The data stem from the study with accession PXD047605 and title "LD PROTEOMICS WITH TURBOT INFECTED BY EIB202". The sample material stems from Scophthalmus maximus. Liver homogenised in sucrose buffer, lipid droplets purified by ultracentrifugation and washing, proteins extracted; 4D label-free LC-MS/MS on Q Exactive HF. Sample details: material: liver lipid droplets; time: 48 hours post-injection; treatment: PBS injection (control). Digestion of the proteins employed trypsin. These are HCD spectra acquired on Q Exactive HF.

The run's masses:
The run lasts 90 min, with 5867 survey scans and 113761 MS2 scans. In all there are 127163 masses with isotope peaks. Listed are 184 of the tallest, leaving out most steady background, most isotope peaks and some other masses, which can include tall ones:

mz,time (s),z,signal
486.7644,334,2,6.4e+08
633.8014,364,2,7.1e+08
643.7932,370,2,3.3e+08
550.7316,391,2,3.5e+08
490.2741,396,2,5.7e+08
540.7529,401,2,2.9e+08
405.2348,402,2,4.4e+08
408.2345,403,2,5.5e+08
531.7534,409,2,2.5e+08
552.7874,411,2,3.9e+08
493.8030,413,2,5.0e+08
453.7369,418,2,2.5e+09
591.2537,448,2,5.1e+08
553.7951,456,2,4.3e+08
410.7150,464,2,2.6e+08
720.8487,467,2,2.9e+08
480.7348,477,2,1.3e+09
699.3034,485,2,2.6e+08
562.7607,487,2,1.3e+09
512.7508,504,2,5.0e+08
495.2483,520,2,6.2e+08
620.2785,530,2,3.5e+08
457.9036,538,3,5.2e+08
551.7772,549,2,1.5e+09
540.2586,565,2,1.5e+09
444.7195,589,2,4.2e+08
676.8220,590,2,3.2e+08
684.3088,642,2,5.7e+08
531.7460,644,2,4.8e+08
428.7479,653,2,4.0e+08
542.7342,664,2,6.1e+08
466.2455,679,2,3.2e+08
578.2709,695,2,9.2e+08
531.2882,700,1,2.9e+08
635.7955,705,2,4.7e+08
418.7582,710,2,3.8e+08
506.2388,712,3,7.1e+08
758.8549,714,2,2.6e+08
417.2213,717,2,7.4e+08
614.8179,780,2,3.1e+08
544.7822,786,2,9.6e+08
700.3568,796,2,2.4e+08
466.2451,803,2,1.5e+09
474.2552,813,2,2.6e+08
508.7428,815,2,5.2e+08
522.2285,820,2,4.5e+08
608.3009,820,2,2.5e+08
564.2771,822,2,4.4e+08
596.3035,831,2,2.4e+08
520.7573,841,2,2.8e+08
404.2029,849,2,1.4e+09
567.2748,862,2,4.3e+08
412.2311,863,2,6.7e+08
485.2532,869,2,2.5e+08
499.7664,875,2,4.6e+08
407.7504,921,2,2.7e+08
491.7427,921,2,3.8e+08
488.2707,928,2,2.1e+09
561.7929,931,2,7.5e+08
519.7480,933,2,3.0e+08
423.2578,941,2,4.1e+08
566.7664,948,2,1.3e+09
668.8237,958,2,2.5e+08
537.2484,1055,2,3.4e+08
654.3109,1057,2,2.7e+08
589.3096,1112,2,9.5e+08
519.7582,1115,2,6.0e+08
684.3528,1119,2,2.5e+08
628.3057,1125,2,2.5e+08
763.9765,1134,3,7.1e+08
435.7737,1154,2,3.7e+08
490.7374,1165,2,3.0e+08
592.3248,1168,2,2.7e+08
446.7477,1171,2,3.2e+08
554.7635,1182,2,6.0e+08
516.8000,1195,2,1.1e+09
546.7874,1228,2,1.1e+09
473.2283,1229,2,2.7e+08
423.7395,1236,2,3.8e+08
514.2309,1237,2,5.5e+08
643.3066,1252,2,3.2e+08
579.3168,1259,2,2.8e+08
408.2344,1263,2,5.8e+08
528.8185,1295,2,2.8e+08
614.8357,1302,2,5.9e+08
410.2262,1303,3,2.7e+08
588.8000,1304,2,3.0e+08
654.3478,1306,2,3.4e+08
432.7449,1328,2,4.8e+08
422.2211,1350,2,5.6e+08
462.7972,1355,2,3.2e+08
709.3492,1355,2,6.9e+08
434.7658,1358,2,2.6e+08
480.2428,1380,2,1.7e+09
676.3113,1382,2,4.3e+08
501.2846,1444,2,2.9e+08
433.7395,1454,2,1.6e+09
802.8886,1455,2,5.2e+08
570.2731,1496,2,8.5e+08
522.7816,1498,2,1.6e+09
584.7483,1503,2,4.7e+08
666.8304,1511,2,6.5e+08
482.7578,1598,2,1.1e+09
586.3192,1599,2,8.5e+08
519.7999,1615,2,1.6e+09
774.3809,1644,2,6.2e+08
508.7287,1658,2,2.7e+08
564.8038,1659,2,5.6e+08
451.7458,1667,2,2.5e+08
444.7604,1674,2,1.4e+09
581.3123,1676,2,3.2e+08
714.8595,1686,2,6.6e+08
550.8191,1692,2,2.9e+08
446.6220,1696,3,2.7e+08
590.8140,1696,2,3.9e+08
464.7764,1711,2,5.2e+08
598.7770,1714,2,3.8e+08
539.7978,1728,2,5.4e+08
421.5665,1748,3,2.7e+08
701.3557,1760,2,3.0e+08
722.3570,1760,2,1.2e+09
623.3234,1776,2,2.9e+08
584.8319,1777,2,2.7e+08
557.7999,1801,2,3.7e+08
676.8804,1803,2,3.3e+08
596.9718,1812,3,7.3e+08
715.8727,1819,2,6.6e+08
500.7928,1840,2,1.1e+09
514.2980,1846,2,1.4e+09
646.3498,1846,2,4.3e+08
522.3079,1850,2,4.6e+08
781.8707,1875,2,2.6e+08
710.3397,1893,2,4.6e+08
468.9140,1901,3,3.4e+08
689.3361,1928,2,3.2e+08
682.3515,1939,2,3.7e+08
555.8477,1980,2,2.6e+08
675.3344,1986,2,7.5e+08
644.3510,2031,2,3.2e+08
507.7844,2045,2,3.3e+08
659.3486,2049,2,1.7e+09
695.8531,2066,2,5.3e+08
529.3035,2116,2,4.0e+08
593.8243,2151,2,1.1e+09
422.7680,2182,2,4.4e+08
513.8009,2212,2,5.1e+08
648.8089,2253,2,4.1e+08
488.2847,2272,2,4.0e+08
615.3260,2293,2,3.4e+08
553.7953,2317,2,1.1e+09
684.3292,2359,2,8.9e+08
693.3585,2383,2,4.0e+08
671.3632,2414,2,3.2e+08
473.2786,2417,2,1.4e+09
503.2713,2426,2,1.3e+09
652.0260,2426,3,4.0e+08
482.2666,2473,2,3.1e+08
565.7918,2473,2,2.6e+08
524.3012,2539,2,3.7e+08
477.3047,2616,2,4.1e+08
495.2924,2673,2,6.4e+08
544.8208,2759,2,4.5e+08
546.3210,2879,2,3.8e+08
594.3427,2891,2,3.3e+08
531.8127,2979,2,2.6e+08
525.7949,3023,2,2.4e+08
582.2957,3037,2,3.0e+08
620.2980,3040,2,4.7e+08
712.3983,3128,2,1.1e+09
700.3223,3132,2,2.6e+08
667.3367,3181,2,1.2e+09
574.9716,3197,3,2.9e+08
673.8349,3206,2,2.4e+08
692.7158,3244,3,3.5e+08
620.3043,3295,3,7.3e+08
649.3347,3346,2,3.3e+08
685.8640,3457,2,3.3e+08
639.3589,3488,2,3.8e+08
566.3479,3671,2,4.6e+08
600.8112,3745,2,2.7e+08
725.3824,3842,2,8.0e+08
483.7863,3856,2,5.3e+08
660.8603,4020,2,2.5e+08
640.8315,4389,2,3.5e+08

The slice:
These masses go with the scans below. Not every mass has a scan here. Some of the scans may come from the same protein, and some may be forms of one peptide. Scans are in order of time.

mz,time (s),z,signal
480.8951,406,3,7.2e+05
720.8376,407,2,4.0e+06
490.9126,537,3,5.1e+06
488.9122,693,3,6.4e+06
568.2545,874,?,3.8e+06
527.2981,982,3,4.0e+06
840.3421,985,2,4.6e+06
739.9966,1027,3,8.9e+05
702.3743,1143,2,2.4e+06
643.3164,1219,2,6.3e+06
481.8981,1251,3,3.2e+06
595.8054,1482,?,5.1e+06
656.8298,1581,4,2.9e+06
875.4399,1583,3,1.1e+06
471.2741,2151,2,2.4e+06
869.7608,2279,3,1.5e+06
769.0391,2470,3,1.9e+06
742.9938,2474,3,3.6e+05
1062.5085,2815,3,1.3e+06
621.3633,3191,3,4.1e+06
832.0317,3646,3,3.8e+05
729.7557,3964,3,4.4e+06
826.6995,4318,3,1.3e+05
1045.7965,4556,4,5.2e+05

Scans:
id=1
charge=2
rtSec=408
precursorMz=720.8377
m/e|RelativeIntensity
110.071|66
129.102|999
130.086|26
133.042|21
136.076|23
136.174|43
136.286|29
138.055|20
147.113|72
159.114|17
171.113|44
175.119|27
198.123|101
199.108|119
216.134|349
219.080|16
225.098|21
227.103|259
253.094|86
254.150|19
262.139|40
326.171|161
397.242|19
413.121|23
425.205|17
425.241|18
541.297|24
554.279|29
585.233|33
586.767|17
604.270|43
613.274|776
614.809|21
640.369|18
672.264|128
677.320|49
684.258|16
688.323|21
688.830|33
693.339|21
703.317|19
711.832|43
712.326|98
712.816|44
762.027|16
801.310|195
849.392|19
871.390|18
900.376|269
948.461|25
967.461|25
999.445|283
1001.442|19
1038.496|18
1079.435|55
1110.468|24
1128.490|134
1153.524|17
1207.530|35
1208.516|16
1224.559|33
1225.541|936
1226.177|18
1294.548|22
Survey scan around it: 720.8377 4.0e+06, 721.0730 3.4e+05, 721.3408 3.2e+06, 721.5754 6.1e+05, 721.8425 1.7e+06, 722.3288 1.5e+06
Identified fragments:
y1-H2O: 129.102
y1-NH3: 130.086
immonium C(cam): 133.042
immonium Y: 136.076
y1: 147.113
b2-H2O: 198.123
b2-NH3: 199.108
b2: 216.134
PE internal: 227.103
y2: 262.139
PEV internal: 326.171
y3: 425.205
PEVV internal: 425.241
b5: 541.297
PEVVE internal: 554.279
y4: 585.233
y10-H2O^2: 604.270
y10^2: 613.274
b6: 640.369
y5: 672.264
y11^2: 677.320
precursor-H2O^2: 711.832
precursor-NH3^2: 712.326
y6: 801.310
y7: 900.376
y8: 999.445
y9-H2O: 1110.468
y9: 1128.490
y10-H2O: 1207.530
y10-NH3: 1208.516
y10: 1225.541
Suggested sequence: SKPEVVESC(cam)YDK
Confidence: 99%
Alternatives: nothing close
From: Fibronectin (fn1b, A0A8D3DTB3)
Likely interfering peptide: AM(ox)ADASSQGNYGVR (2+, m/z 721.82): y1 175.119, b2 219.080, y9 967.461, y10 1038.496, y11 1153.524, y12 1224.559

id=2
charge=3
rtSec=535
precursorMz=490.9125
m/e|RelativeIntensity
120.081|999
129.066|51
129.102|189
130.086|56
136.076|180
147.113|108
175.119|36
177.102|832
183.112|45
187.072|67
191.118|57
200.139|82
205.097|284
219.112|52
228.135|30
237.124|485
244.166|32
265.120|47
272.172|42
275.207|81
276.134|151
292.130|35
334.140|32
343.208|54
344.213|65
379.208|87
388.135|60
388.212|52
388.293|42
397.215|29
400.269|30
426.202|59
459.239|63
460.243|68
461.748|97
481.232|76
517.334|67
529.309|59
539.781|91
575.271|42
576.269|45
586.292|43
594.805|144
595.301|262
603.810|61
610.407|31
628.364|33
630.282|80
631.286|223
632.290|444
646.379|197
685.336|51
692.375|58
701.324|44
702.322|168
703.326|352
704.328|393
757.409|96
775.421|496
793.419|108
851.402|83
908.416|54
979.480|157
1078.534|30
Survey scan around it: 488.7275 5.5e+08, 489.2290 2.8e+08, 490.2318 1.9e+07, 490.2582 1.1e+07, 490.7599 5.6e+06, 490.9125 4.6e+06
Identified fragments:
y1-H2O: 129.102
y1-NH3: 130.086
immonium Y: 136.076
y1: 147.113
a2: 237.124
y2: 244.166
b2: 265.120
y6-H2O^2: 388.212
y6^2: 397.215
y3: 400.269
y4: 529.309
y9^2: 539.781
y10-H2O^2: 594.805
y10-NH3^2: 595.301
y10^2: 603.810
y11^2: 685.336
y5: 692.375
y6-H2O: 775.421
y6: 793.419
y8: 979.480
Suggested sequence: TYQVGETYERPK
Confidence: 99%
Alternatives: nothing close
From: Fibronectin (fn1b, A0A8D3DTB3)

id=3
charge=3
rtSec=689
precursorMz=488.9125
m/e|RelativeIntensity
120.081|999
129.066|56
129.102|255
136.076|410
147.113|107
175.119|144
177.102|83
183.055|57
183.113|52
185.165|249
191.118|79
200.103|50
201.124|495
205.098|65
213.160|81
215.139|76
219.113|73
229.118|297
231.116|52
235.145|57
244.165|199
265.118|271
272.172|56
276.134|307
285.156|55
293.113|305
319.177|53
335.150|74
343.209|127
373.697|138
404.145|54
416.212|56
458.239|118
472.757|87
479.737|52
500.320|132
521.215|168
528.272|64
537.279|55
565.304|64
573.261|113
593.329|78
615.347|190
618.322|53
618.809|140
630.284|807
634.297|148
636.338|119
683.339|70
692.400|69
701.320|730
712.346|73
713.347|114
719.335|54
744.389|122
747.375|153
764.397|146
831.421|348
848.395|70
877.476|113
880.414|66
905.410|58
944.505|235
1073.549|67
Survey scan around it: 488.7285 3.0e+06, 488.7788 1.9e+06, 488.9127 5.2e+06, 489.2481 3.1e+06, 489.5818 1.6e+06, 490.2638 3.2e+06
Identified fragments:
y1-H2O: 129.102
immonium Y: 136.076
y1: 147.113
a2: 201.124
b2: 229.118
y2: 244.165
y8^2: 416.212
y9^2: 472.757
y5: 500.320
y10-H2O^2: 528.272
y10^2: 537.279
y6: 615.347
y11^2: 618.809
y7: 744.389
y8: 831.421
y9: 944.505
y10: 1073.549
Suggested sequence: VEYELSEDGAKPK
Confidence: 99%
Alternatives: nothing close
From: Fibronectin (fn1b, A0A8D3DTB3)

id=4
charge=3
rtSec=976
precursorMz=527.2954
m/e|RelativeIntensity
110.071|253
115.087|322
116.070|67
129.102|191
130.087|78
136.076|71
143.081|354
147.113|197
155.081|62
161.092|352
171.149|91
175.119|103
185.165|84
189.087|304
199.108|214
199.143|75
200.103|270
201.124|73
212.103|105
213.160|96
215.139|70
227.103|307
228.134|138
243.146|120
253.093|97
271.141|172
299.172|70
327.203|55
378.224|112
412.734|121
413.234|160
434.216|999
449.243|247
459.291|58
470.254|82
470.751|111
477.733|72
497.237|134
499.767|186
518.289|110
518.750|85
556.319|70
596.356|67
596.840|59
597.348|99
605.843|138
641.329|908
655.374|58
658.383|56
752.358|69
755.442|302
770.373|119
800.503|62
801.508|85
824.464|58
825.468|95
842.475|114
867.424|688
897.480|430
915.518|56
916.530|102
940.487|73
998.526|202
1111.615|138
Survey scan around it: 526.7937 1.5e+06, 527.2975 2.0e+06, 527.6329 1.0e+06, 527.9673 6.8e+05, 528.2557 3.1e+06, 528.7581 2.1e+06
Identified fragments:
immonium H: 110.071
a2: 115.087
y1-H2O: 129.102
y1-NH3: 130.087
b2: 143.081
y1: 147.113
b3: 200.103
GAV internal: 228.134
a4: 243.146
b4: 271.141
AGAV internal: 299.172
GAVV internal: 327.203
y8^2: 449.243
y9^2: 499.767
y11-H2O^2: 596.840
y11^2: 605.843
y12^2: 655.374
y8: 897.480
y9: 998.526
y10: 1111.615
Suggested sequence: AAGAVVLTPTHTVSQK
Confidence: 90%
Alternatives: nothing close
From: Fibronectin (fn1b, A0A8D3DTB3)

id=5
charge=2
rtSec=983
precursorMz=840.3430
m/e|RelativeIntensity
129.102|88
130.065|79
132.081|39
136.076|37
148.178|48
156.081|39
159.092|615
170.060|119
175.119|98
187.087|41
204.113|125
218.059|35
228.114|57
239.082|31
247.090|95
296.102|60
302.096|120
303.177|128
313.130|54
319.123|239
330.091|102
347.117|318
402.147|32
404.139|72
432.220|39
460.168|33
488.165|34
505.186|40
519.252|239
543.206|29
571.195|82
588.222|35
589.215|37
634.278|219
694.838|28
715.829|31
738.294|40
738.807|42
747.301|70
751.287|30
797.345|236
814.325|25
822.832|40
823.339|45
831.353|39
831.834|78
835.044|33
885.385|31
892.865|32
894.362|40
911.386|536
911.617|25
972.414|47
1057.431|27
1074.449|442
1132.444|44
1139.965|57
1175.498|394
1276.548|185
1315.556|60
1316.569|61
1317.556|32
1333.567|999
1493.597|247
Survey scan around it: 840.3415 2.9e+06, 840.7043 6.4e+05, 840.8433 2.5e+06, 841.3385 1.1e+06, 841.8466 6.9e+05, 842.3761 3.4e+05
Identified fragments:
immonium Y: 136.076
immonium W: 159.092
y1: 175.119
C(cam)G internal: 218.059
y2: 303.177
a2: 319.123
b2: 347.117
b3: 404.139
y3: 432.220
DSEQ internal: 460.168
b4: 505.186
y4: 519.252
b5-H2O: 588.222
y5: 634.278
y12-H2O^2: 738.294
y12^2: 747.301
b6-H2O: 751.287
y6: 797.345
precursor-NH3^2: 831.834
y7-NH3: 894.362
y7: 911.386
y8-NH3: 1057.431
y8: 1074.449
y9: 1175.498
y10: 1276.548
y11-H2O: 1315.556
y11-H2O 13C: 1316.569
y11: 1333.567
y12: 1493.597
Suggested sequence: WC(cam)GTTYNYDSEQR
Confidence: 99%
Alternatives: nothing close
From: Fibronectin (fn1b, A0A8D3DTB3)

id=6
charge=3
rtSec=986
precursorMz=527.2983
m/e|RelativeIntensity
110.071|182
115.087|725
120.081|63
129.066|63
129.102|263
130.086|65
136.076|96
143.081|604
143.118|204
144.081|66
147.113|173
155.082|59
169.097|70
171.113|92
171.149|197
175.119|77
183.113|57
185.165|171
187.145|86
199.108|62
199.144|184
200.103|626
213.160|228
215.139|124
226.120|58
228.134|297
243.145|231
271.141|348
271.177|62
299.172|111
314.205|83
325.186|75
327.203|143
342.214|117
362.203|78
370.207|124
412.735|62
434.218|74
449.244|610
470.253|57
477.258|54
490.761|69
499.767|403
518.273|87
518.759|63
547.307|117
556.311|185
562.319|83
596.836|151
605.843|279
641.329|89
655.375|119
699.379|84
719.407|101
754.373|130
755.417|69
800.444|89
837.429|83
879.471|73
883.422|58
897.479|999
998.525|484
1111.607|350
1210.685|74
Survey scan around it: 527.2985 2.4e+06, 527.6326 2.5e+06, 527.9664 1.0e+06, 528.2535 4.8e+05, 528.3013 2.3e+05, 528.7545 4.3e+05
Same precursor as scan 4 and at about the same time. Shared peaks include scan 4's y1, y8, y8^2, y9, y9^2, y10, y11^2 and y12^2.
Identified fragments:
immonium H: 110.071
a2: 115.087
AG internal: 129.066
y1-H2O: 129.102
y1-NH3: 130.086
b2: 143.081
AV-CO internal: 143.118
y1: 147.113
AV internal: 171.113
VV-CO internal: 171.149
VL-CO internal: 185.165
LT-CO internal: 187.145
TP internal: 199.108
VV internal: 199.144
b3: 200.103
VL internal: 213.160
LT internal: 215.139
GAV internal: 228.134
a4: 243.145
b4: 271.141
AGAV internal: 299.172
VLT internal: 314.205
GAVV internal: 327.203
a5: 342.214
y3: 362.203
b5: 370.207
y8^2: 449.244
y9-H2O^2: 490.761
y9^2: 499.767
y10-H2O^2: 547.307
y10^2: 556.311
y5: 562.319
y11-H2O^2: 596.836
y11^2: 605.843
y12^2: 655.375
y6: 699.379
y14^2: 719.407
y8-H2O: 879.471
y8: 897.479
y9: 998.525
y10: 1111.607
y11: 1210.685
Suggested sequence: AAGAVVLTPTHTVSQK
Confidence: 99%
Alternatives: nothing close
From: Fibronectin (fn1b, A0A8D3DTB3)

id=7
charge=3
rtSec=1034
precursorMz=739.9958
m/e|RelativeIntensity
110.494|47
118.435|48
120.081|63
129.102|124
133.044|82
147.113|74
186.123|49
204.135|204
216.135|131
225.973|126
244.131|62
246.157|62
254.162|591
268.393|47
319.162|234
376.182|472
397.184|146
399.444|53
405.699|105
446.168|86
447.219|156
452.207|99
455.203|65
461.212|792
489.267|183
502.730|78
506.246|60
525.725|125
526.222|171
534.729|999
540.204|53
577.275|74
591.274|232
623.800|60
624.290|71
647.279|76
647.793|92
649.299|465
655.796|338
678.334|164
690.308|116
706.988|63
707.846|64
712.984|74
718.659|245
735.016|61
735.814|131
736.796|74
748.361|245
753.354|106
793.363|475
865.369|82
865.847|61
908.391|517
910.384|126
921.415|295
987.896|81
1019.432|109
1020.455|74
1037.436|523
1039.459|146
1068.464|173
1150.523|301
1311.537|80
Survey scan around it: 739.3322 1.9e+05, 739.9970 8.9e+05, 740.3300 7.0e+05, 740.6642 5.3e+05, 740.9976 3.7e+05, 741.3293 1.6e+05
Identified fragments:
y1-H2O: 129.102
immonium C(cam): 133.044
y1: 147.113
y2-H2O: 186.123
y2: 204.135
b2: 254.162
y3: 319.162
y4: 376.182
b7^2: 397.184
C(cam)LGN(deam) internal: 446.168
b8-H2O^2: 452.207
b8^2: 461.212
y5: 489.267
b4: 506.246
b9-H2O^2: 525.725
b9-NH3^2: 526.222
b9^2: 534.729
b10^2: 591.274
b11-NH3^2: 647.279
y6: 649.299
b11^2: 655.796
b6: 678.334
precursor-CH4SO^3: 718.659
b12^2: 735.814
y7: 748.361
b7: 793.363
b14^2: 865.369
y8: 908.391
b8: 921.415
y9-H2O: 1019.432
y9: 1037.436
b9: 1068.464
y10: 1150.523
Suggested sequence: RPHDTADQM(ox)LEC(cam)VC(cam)LGN(deam)GK
Confidence: 99%
Alternatives: nothing close
From: Fibronectin (fn1b, A0A8D3DTB3)

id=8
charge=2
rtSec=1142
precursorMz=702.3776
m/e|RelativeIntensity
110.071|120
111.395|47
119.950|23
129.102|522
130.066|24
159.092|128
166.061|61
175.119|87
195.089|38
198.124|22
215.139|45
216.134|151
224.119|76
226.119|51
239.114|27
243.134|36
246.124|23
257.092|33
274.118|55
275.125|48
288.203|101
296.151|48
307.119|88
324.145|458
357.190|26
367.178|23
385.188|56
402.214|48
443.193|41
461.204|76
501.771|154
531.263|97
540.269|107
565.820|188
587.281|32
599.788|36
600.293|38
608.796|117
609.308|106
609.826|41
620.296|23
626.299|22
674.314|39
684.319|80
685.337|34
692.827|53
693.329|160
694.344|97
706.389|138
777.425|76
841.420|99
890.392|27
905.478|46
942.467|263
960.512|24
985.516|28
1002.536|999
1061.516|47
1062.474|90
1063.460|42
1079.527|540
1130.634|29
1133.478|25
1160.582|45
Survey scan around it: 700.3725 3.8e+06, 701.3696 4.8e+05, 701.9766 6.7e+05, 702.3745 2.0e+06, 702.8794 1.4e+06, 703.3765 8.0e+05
Identified fragments:
immonium W: 159.092
y1: 175.119
a2: 246.124
b2: 274.118
b3-NH3: 385.188
b3: 402.214
y9^2: 501.771
y10^2: 565.820
b5-H2O: 609.308
y6: 706.389
y7: 777.425
y8: 905.478
y9-NH3: 985.516
y9: 1002.536
y10: 1130.634
Suggested sequence: WSKPQAPITGYR
Confidence: 99%
Alternatives: nothing close
From: Fibronectin (fn1b, A0A8D3DTB3)

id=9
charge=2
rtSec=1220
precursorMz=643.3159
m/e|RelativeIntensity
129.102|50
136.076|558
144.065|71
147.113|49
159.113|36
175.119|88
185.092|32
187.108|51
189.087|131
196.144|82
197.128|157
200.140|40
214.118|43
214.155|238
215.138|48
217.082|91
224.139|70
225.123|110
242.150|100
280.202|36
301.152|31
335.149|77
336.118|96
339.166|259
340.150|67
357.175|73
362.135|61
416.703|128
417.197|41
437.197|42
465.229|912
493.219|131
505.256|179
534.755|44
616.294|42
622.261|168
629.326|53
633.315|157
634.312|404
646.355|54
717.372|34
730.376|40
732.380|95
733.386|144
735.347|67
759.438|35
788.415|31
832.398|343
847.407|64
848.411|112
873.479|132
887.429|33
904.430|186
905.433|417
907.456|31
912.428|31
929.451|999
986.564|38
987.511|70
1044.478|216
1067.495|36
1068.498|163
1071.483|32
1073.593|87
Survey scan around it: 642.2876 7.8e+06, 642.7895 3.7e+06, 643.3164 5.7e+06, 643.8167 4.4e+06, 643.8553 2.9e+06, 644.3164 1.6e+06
Identified fragments:
y1: 175.119
a2: 214.155
b2-H2O: 224.139
b2-NH3: 225.123
b2: 242.150
y2: 335.149
b3-H2O: 339.166
b3-NH3: 340.150
b3: 357.175
y7^2: 416.703
y8^2: 465.229
y4: 493.219
y5: 622.261
precursor-H2O^2: 634.312
b6-H2O: 646.355
y6: 735.347
y7: 832.398
y8-NH3: 912.428
y8: 929.451
y9: 1044.478
Suggested sequence: QLDPPIEGTC(cam)R
Confidence: 99%
Alternatives: nothing close
From: Fibronectin (fn1b, A0A8D3DTB3)
Likely interfering peptide: DTYGDVQGLC(cam)R (2+, m/z 642.29): b2 217.082, y4 505.256, y5 633.315, y6 732.380, y7 847.407, y8 904.430, y9 1067.495

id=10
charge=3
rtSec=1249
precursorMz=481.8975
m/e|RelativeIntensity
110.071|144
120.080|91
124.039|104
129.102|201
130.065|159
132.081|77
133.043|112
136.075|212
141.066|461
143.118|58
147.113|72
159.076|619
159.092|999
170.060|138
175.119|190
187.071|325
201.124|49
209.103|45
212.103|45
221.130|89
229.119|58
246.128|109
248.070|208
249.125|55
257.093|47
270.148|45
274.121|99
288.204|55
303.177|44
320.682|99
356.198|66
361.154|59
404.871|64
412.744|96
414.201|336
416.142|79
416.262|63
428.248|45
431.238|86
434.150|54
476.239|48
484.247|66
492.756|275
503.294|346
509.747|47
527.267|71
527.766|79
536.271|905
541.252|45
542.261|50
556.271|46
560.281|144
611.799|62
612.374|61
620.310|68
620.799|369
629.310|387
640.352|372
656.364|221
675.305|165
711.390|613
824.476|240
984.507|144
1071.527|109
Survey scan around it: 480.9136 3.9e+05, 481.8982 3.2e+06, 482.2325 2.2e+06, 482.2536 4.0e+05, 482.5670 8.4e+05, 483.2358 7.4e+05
Identified fragments:
immonium H: 110.071
immonium C(cam): 133.043
a2: 159.076
immonium W: 159.092
y1: 175.119
b2: 187.071
AH internal: 209.103
C(cam)I-CO internal: 246.128
SC(cam) internal: 248.070
C(cam)I internal: 274.121
y2: 288.204
y5^2: 320.682
y6^2: 356.198
SC(cam)I internal: 361.154
y7^2: 412.744
WSC(cam)-H2O internal: 416.142
y3: 416.262
WSC(cam) internal: 434.150
y8-NH3^2: 484.247
y8^2: 492.756
y4: 503.294
y9-H2O^2: 527.267
y9-NH3^2: 527.766
y9^2: 536.271
y10-H2O^2: 620.310
y10-NH3^2: 620.799
y10^2: 629.310
y5: 640.352
y6: 711.390
y7: 824.476
y8: 984.507
y9: 1071.527
Suggested sequence: GEWSC(cam)IAHSQLR
Confidence: 99%
Alternatives: nothing close
From: Fibronectin (fn1b, A0A8D3DTB3)

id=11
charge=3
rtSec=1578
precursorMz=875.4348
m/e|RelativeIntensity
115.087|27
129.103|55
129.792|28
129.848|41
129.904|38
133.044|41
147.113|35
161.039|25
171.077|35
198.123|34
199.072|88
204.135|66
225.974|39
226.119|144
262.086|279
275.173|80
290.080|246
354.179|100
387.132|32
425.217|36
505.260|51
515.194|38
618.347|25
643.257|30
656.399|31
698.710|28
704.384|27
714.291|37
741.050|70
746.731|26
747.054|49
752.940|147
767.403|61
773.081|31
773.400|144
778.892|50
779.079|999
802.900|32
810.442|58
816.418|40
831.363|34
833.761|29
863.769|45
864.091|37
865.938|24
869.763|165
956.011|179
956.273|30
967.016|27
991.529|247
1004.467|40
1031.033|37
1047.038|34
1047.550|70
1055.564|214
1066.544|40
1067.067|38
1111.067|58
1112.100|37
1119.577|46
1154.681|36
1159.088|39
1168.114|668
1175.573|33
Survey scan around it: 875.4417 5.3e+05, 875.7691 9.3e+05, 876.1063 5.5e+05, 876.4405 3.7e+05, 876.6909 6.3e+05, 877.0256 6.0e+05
Identified fragments:
y1-H2O: 129.103
a1: 133.044
y1: 147.113
PQ-CO internal: 198.123
y2: 204.135
PQ internal: 226.119
a2: 262.086
y3: 275.173
b2: 290.080
PQQ internal: 354.179
b3: 387.132
PQQA internal: 425.217
y5: 505.260
b4: 515.194
y6: 618.347
b5: 643.257
b6: 714.291
y20^3: 746.731
y14^2: 752.940
y21^3: 779.079
y15^2: 810.442
precursor-NH3^3: 869.763
y17^2: 956.011
y18^2: 991.529
y19-NH3^2: 1047.038
y19^2: 1055.564
y20^2: 1119.577
y11: 1154.681
y21^2: 1168.114
b20^2: 1175.573
Suggested sequence: C(cam)EPQQAYQDGHRPVQVIITEAGK
Confidence: 99%
Alternatives: nothing close
From: Fibronectin (fn1b, A0A8D3DTB3)

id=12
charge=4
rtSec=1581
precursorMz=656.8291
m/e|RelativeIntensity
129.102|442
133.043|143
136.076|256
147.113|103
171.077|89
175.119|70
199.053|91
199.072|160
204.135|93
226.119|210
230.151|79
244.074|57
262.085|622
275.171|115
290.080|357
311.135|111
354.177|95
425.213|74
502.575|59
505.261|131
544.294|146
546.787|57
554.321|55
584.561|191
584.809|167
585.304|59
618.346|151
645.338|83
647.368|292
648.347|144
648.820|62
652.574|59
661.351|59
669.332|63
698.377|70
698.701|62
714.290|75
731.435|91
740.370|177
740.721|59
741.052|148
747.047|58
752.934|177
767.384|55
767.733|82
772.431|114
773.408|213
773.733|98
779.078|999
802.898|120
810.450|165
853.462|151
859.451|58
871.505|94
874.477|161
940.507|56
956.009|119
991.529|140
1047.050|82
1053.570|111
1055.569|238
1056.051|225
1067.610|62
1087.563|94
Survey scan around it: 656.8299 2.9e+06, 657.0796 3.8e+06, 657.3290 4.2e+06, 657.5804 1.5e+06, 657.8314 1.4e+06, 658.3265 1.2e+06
The same neutral mass as scan 11, at another charge and at about the same time. The peaks in common include scan 11's y3, y5, y6, y14^2, y15^2, y17^2, y18^2 and y21^3.
Identified fragments:
y1-H2O: 129.102
a1: 133.043
immonium Y: 136.076
y1: 147.113
y2: 204.135
PQ internal: 226.119
a2: 262.085
y3: 275.171
b2: 290.080
PQQ internal: 354.177
PQQA internal: 425.213
y5: 505.261
y21^4: 584.561
y21^4 13C: 584.809
y6: 618.346
precursor-NH3^4: 652.574
y18^3: 661.351
b6: 714.290
y7: 731.435
y14^2: 752.934
y21^3: 779.078
y15^2: 810.450
y16^2: 874.477
y17^2: 956.009
y18^2: 991.529
y19-NH3^2: 1047.050
Suggested sequence: C(cam)EPQQAYQDGHRPVQVIITEAGK
Confidence: 99%
Alternatives: nothing close
From: Fibronectin (fn1b, A0A8D3DTB3)

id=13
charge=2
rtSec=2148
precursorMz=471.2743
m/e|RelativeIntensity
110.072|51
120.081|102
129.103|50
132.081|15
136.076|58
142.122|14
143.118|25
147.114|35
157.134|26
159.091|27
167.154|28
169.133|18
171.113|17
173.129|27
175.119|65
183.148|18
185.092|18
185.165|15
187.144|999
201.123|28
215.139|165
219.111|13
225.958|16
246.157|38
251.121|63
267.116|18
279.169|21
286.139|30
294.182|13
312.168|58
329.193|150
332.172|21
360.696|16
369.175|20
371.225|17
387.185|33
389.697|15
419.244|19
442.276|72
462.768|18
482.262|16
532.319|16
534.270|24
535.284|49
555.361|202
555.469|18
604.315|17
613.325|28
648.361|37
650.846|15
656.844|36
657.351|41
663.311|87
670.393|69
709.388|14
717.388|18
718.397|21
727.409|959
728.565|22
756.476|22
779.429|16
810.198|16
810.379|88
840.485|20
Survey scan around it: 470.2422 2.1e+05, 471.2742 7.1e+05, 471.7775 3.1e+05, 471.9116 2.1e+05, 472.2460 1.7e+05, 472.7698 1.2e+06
Identified fragments:
IG-CO internal: 143.118
IG internal: 171.113
y1: 175.119
a2: 187.144
b2: 215.139
IGD internal: 286.139
y3-NH3: 312.168
y3: 329.193
b4-H2O: 369.175
b4: 387.185
y4: 442.276
precursor-NH3^2: 462.768
b5-H2O: 482.262
y5: 555.361
y6: 670.393
y7-H2O: 709.388
y7: 727.409
y8: 840.485
Suggested sequence: TIGDLLPGR
Confidence: 99%
Alternatives: nothing close
From: Fibronectin (fn1b, A0A8D3DTB3)

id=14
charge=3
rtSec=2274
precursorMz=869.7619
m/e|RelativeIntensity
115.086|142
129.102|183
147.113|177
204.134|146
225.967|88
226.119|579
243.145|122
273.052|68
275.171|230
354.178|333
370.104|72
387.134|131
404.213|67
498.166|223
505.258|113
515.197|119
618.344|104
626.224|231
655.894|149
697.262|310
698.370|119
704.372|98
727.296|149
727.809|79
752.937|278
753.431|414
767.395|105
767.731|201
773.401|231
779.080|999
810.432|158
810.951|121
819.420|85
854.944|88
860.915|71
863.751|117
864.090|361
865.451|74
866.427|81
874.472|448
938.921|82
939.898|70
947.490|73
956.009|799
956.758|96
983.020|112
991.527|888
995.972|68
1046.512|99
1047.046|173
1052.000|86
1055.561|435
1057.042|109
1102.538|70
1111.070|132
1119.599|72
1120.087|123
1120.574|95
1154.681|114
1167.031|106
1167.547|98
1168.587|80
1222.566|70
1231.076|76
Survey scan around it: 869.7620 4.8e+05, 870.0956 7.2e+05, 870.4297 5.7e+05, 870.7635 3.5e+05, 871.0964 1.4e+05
Relative to scan 11, this peptide measures about 17.02 Da lighter. Shared peaks include scan 11's y11, y14^2, y15^2, y17^2, y18^2, y19^2, y20^2 and y21^3. Shifted by that mass: scan 11's b3 to 370.104, b4 to 498.166, b5 to 626.224, b6 to 697.262.
Identified fragments:
y1-H2O: 129.102
y1: 147.113
y2: 204.134
PQ internal: 226.119
b2: 273.052
y3: 275.171
PQQ internal: 354.178
b3: 370.104
y4: 404.213
b4: 498.166
y5: 505.258
y6: 618.344
b5: 626.224
y12^2: 655.894
b6: 697.262
b12^2: 727.296
y14^2: 752.937
y21^3: 779.080
y15^2: 810.432
precursor-H2O^3: 863.751
precursor-NH3^3: 864.090
y16^2: 874.472
b16^2: 938.921
y17-NH3^2: 947.490
y17^2: 956.009
y18-NH3^2: 983.020
y18^2: 991.527
y19-NH3^2: 1047.046
b18^2: 1052.000
y19^2: 1055.561
b19^2: 1102.538
y20-NH3^2: 1111.070
y20^2: 1119.599
y11: 1154.681
b20^2: 1167.031
b22-NH3^2: 1222.566
b22^2: 1231.076
Suggested sequence: C(pyrocam)EPQQAYQDGHRPVQVIITEAGK
Confidence: 75%
Alternatives: nothing close
From: Fibronectin (fn1b, A0A8D3DTB3), if the peptide is right

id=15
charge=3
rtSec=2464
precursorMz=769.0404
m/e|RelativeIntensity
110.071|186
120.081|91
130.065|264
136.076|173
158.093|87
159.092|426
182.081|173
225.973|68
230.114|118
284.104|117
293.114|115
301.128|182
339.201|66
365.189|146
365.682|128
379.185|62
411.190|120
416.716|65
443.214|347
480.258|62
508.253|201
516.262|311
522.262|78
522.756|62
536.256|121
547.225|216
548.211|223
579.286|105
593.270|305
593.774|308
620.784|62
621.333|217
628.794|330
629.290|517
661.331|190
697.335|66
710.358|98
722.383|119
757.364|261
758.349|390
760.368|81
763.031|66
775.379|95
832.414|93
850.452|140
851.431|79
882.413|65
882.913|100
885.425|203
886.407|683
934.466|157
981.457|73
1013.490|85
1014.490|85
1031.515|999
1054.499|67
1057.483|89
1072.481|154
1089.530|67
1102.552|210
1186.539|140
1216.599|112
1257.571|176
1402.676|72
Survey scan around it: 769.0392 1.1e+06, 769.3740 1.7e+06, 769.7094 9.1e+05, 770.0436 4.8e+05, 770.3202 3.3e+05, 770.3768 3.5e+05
Identified fragments:
immonium H: 110.071
immonium Y: 136.076
immonium W: 159.092
y1: 182.081
TQ internal: 230.114
y2-NH3: 293.114
WN internal: 301.128
PIQ internal: 339.201
b7-H2O^2: 379.185
y3: 411.190
b8-H2O^2: 443.214
HITQ internal: 480.258
PSSVH internal: 508.253
y9^2: 516.262
b9-H2O^2: 536.256
b5-H2O: 547.225
b5-NH3: 548.211
b10-NH3^2: 593.774
PSSVHI internal: 621.333
b11-H2O^2: 628.794
b11-NH3^2: 629.290
y5: 661.331
PIQWNA internal: 710.358
b7-H2O: 757.364
b7-NH3: 758.349
precursor-H2O^3: 763.031
b7: 775.379
b16-H2O^2: 882.413
b16-NH3^2: 882.913
b8-H2O: 885.425
b8-NH3: 886.407
y8: 934.466
y9-NH3: 1014.490
y9: 1031.515
b9-NH3: 1072.481
y10: 1102.552
b10-NH3: 1186.539
y11: 1216.599
b11-NH3: 1257.571
y12: 1402.676
Suggested sequence: QPDSHPIQWNAPSSVHITQY
Confidence: 90%
Alternatives: nothing close
From: Fibronectin (fn1b, A0A8D3DTB3)

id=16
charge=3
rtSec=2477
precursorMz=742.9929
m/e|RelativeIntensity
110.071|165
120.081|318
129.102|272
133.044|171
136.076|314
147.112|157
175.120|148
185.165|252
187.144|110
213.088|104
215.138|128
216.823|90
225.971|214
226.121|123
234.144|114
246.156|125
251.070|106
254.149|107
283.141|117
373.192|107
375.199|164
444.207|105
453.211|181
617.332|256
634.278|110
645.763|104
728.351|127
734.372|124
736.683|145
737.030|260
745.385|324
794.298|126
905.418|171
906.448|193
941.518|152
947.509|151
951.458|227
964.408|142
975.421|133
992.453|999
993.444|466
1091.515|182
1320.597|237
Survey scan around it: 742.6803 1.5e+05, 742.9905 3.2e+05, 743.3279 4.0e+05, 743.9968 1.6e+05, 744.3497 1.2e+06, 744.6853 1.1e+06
Identified fragments:
immonium C(cam): 133.044
y1: 175.120
y2: 246.156
b3: 373.192
y3: 375.199
y7-H2O^2: 444.207
y7^2: 453.211
y5: 617.332
b5: 634.278
y6-NH3: 728.351
y6: 745.385
b6: 794.298
y7: 905.418
b8: 964.408
y8-NH3: 975.421
y8: 992.453
y9: 1091.515
y12: 1320.597
Suggested sequence: QMLC(cam)TC(cam)LGN(deam)GVSC(cam)QELEAR
Confidence: 90%
Alternatives: nothing close
From: Fibronectin (fn1b, A0A8D3DTB3)

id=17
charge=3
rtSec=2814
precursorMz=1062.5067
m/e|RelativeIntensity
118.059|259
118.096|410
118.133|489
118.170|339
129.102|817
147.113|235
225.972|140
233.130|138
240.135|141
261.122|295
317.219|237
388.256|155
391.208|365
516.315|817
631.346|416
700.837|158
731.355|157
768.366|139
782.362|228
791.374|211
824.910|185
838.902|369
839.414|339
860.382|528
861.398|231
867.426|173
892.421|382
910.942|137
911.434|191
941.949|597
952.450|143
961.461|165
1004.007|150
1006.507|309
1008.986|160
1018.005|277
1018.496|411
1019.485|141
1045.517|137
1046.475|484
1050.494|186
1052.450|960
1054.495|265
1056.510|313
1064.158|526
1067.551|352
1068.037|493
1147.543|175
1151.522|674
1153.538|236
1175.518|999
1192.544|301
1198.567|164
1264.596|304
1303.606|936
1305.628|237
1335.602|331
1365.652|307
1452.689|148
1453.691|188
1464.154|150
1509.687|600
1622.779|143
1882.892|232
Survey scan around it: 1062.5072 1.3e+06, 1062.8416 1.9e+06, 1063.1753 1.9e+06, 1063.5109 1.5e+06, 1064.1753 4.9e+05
Identified fragments:
y1-H2O: 129.102
y1: 147.113
PY-CO internal: 233.130
PY internal: 261.122
y3: 317.219
y4: 388.256
b3: 391.208
y6: 516.315
y7: 631.346
b11^2: 700.837
b6: 731.355
b12^2: 782.362
y8: 791.374
b13^2: 838.902
b7: 860.382
b14^2: 867.426
y9: 892.421
b15^2: 910.942
y18^2: 941.949
b16-H2O^2: 952.450
b16^2: 961.461
b17-H2O^2: 1008.986
b17^2: 1018.005
b8: 1046.475
y10: 1052.450
precursor-H2O^3: 1056.510
b18^2: 1067.551
b19^2: 1147.543
y11: 1151.522
b9: 1175.518
y12: 1264.596
b10: 1303.606
b22^2: 1335.602
y13: 1365.652
y14: 1452.689
y14 13C: 1453.691
y15: 1509.687
y16: 1622.779
y18: 1882.892
Suggested sequence: SFRPNEEWEKPYLGSTLVC(cam)TC(cam)N(deam)GAAGIK
Confidence: 99%
Alternatives: nothing close
From: Fibronectin (fn1b, A0A8D3DTB3)

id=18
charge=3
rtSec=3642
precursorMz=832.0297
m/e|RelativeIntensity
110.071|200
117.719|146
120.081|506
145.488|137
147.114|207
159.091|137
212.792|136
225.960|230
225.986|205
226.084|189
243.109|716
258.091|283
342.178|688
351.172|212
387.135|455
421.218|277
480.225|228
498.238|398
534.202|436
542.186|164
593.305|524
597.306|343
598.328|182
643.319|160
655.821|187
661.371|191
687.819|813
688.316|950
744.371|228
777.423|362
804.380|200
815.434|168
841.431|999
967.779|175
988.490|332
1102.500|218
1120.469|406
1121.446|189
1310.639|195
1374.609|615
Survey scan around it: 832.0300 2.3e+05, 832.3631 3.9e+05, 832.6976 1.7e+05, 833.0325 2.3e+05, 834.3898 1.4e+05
Identified fragments:
immonium F: 120.081
y1: 147.114
b2-NH3: 226.084
b2: 243.109
PC(cam) internal: 258.091
b3: 342.178
y3: 351.172
PC(cam)E internal: 387.135
y7^2: 421.218
y4-H2O: 480.225
y4: 498.238
PC(cam)EF internal: 534.202
y5: 597.306
y11^2: 687.819
y11^2 13C: 688.316
y6: 744.371
y7: 841.431
y8: 988.490
b11: 1120.469
y11: 1374.609
Suggested sequence: NQVYGGNSN(deam)GQPC(cam)EFPFVFM(ox)GK
Confidence: 70%
Alternatives: NQVYGGN(deam)SNGQPC(cam)EFPFVFM(ox)GK, probability 15%
From: Fibronectin (fn1b, A0A8D3DTB3)

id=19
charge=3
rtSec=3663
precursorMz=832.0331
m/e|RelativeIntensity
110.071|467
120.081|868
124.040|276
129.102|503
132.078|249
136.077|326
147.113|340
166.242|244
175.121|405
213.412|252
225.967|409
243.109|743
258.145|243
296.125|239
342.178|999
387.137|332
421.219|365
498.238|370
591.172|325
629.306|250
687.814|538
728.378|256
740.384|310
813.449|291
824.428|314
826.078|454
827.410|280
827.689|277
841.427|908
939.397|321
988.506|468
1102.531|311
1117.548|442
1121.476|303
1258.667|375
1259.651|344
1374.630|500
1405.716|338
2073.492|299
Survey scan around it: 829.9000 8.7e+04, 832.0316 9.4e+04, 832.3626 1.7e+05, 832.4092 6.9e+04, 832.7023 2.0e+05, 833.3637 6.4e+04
Identified fragments:
immonium F: 120.081
y1-H2O: 129.102
immonium Y: 136.077
y1: 147.113
b2: 243.109
b3: 342.178
y7^2: 421.219
y4: 498.238
y11^2: 687.814
y7: 841.427
y8: 988.506
y9: 1117.548
y11: 1374.630
Suggested sequence: NQVYGGNSN(deam)GQPC(cam)EFPFVFM(ox)GK
Confidence: 70%
Alternatives: NQVYGGN(deam)SNGQPC(cam)EFPFVFM(ox)GK, probability 15%
From: Fibronectin (fn1b, A0A8D3DTB3)

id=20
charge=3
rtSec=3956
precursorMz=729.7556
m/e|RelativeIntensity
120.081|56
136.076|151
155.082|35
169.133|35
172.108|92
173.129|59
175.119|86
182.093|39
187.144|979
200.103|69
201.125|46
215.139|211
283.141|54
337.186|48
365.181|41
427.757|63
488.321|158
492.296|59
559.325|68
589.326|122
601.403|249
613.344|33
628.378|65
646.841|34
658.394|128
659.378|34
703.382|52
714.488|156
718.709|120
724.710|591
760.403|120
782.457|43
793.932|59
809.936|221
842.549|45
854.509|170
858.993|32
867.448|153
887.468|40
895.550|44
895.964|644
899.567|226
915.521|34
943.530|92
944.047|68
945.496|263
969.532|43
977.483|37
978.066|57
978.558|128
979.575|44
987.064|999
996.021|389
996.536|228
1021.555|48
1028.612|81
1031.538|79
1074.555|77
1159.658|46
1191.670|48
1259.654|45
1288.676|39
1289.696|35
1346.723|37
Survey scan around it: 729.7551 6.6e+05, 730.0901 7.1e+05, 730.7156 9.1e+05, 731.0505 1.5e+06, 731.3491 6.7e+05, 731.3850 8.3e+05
Identified fragments:
immonium Y: 136.076
PG internal: 155.082
IS-CO internal: 173.129
y1: 175.119
a2: 187.144
IS internal: 201.125
b2: 215.139
y4: 488.321
y5: 601.403
b6: 628.378
y6: 714.488
b8: 782.457
b15^2: 793.932
y7: 842.549
y8: 899.567
y18-H2O^2: 978.066
y18^2: 987.064
y9: 1028.612
b11: 1159.658
y10: 1191.670
b12: 1288.676
Suggested sequence: TISGLRPGITYEGQLISILR
Confidence: 99%
Alternatives: nothing close
From: Fibronectin (fn1b, A0A8D3DTB3)

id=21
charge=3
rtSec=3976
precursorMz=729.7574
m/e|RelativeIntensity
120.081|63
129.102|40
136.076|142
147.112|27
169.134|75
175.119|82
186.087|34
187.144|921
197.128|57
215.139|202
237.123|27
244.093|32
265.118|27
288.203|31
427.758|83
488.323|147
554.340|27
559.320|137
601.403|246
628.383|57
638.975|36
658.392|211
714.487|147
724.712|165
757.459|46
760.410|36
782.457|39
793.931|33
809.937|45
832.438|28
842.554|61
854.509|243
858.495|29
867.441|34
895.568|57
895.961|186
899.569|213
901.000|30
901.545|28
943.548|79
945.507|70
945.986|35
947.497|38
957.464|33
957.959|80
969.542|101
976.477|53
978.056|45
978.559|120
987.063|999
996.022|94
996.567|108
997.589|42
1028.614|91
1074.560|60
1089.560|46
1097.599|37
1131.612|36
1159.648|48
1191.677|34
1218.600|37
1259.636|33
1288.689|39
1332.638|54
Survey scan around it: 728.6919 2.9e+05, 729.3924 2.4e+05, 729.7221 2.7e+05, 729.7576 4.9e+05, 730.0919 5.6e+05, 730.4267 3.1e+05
The same precursor as scan 20 and at about the same time. Shared peaks include scan 20's y4, y5, y6, y7, y8, y9, y10 and y18^2.
Identified fragments:
immonium Y: 136.076
y1: 175.119
GQ internal: 186.087
a2: 187.144
b2-H2O: 197.128
b2: 215.139
TY-CO internal: 237.123
TY internal: 265.118
y2: 288.203
y4: 488.323
y5: 601.403
b6: 628.383
y6: 714.487
b8: 782.457
b15^2: 793.931
y7: 842.554
y15^2: 858.495
y8: 899.569
y17^2: 943.548
y18-H2O^2: 978.056
y18^2: 987.063
y9: 1028.614
b11: 1159.648
y10: 1191.677
b12: 1288.689
Suggested sequence: TISGLRPGITYEGQLISILR
Confidence: 99%
Alternatives: nothing close
From: Fibronectin (fn1b, A0A8D3DTB3)

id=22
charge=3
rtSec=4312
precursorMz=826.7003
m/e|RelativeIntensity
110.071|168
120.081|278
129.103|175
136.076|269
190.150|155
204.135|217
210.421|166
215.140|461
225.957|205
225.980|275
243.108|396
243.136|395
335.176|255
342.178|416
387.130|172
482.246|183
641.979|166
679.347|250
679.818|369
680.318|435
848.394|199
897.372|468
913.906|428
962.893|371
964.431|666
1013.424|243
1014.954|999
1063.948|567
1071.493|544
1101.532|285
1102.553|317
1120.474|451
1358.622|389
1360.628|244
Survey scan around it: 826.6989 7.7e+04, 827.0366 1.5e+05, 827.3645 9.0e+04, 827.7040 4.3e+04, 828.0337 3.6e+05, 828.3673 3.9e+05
Identified fragments:
immonium F: 120.081
y1-H2O: 129.103
immonium Y: 136.076
y2: 204.135
b2: 243.108
y3: 335.176
b3: 342.178
y4: 482.246
y11^2: 679.818
y11^2 13C: 680.318
y9: 1101.532
b11: 1120.474
y11: 1358.622
Suggested sequence: NQVYGGNSN(deam)GQPC(cam)EFPFVFMGK
Confidence: 70%
Alternatives: NQVYGGN(deam)SNGQPC(cam)EFPFVFMGK, probability 15%; NQVYGGNSNGQ(deam)PC(cam)EFPFVFMGK, probability 5%
From: Fibronectin (fn1b, A0A8D3DTB3)

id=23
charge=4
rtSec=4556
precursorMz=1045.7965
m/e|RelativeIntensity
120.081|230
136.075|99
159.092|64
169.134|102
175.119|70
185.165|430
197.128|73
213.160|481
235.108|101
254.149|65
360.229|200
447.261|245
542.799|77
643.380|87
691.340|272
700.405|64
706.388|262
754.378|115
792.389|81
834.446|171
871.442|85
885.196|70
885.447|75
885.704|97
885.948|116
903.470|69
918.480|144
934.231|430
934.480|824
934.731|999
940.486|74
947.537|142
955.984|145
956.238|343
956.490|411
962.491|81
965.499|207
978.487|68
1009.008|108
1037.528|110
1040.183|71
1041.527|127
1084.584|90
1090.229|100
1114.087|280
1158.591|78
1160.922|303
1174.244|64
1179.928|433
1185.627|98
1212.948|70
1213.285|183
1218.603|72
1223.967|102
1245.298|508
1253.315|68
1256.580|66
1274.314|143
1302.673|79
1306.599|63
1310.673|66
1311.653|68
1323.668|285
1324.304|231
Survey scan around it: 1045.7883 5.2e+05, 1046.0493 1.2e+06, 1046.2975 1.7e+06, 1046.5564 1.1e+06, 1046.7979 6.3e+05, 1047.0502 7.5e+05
Identified fragments:
immonium F: 120.081
immonium Y: 136.075
PV-CO internal: 169.134
y1: 175.119
a2: 185.165
PV internal: 197.128
b2: 213.160
FS internal: 235.108
PVG internal: 254.149
b3: 360.229
b4: 447.261
y9^2: 542.799
b6: 643.380
b7: 700.405
y6: 706.388
y7: 834.446
y8: 947.537
y35^4: 955.984
y35^4 13C: 956.238
y17-H2O^2: 956.490
y17^2: 965.499
y18^2: 1009.008
y27^3: 1037.528
precursor-NH3^4: 1041.527
y9: 1084.584
y29^3: 1090.229
y20^2: 1114.087
y31^3: 1160.922
y32^3: 1179.928
y10: 1185.627
y33^3: 1212.948
y33^3 13C: 1213.285
y34^3: 1245.298
y35^3: 1274.314
Suggested sequence: VIFSPVGPDGTEM(ox)RPLQLPISPNAYADITHLQPGTLYR
Confidence: 90%
Alternatives: nothing close
From: Fibronectin (fn1b, A0A8D3DTB3)

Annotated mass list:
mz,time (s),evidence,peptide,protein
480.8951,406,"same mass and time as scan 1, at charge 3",SKPEVVESC(cam)YDK,fn1b
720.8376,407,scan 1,SKPEVVESC(cam)YDK,fn1b
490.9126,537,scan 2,TYQVGETYERPK,fn1b
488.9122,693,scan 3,VEYELSEDGAKPK,fn1b
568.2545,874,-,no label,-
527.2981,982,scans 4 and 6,AAGAVVLTPTHTVSQK,fn1b
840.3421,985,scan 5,WC(cam)GTTYNYDSEQR,fn1b
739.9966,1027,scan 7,RPHDTADQM(ox)LEC(cam)VC(cam)LGN(deam)GK,fn1b
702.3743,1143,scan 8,WSKPQAPITGYR,fn1b
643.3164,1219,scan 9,QLDPPIEGTC(cam)R,fn1b
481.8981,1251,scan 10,GEWSC(cam)IAHSQLR,fn1b
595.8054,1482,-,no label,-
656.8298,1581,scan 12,C(cam)EPQQAYQDGHRPVQVIITEAGK,fn1b
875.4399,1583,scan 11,C(cam)EPQQAYQDGHRPVQVIITEAGK,fn1b
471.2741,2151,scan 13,TIGDLLPGR,fn1b
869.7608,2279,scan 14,C(pyrocam)EPQQAYQDGHRPVQVIITEAGK (uncertain),"fn1b, if the peptide is right"
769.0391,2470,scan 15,QPDSHPIQWNAPSSVHITQY,fn1b
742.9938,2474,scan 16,QMLC(cam)TC(cam)LGN(deam)GVSC(cam)QELEAR,fn1b
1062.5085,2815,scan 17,SFRPNEEWEKPYLGSTLVC(cam)TC(cam)N(deam)GAAGIK,fn1b
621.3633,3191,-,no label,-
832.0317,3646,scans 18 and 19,NQVYGGNSN(deam)GQPC(cam)EFPFVFM(ox)GK (uncertain),fn1b
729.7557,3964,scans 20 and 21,TISGLRPGITYEGQLISILR,fn1b
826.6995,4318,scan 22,NQVYGGNSN(deam)GQPC(cam)EFPFVFMGK (uncertain),fn1b
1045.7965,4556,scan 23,VIFSPVGPDGTEM(ox)RPLQLPISPNAYADITHLQPGTLYR,fn1b

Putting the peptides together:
- Scans 1, 2, 3, 4, 5, 6, 7, 8, 9, 10, 11, 12, 13, 15, 16, 17, 18, 19, 20, 21, 22 and 23: 17 peptides of Fibronectin (fn1b, A0A8D3DTB3). These scans cover residues 56-83, 86-97, 102-113, 153-171, 275-301, 322-362, 438-450, 498-509, 593-635, 661-680, 742-754, 766-774, 821-832 and 929-966 of its 2376 residues. Scan 14 may belong here too.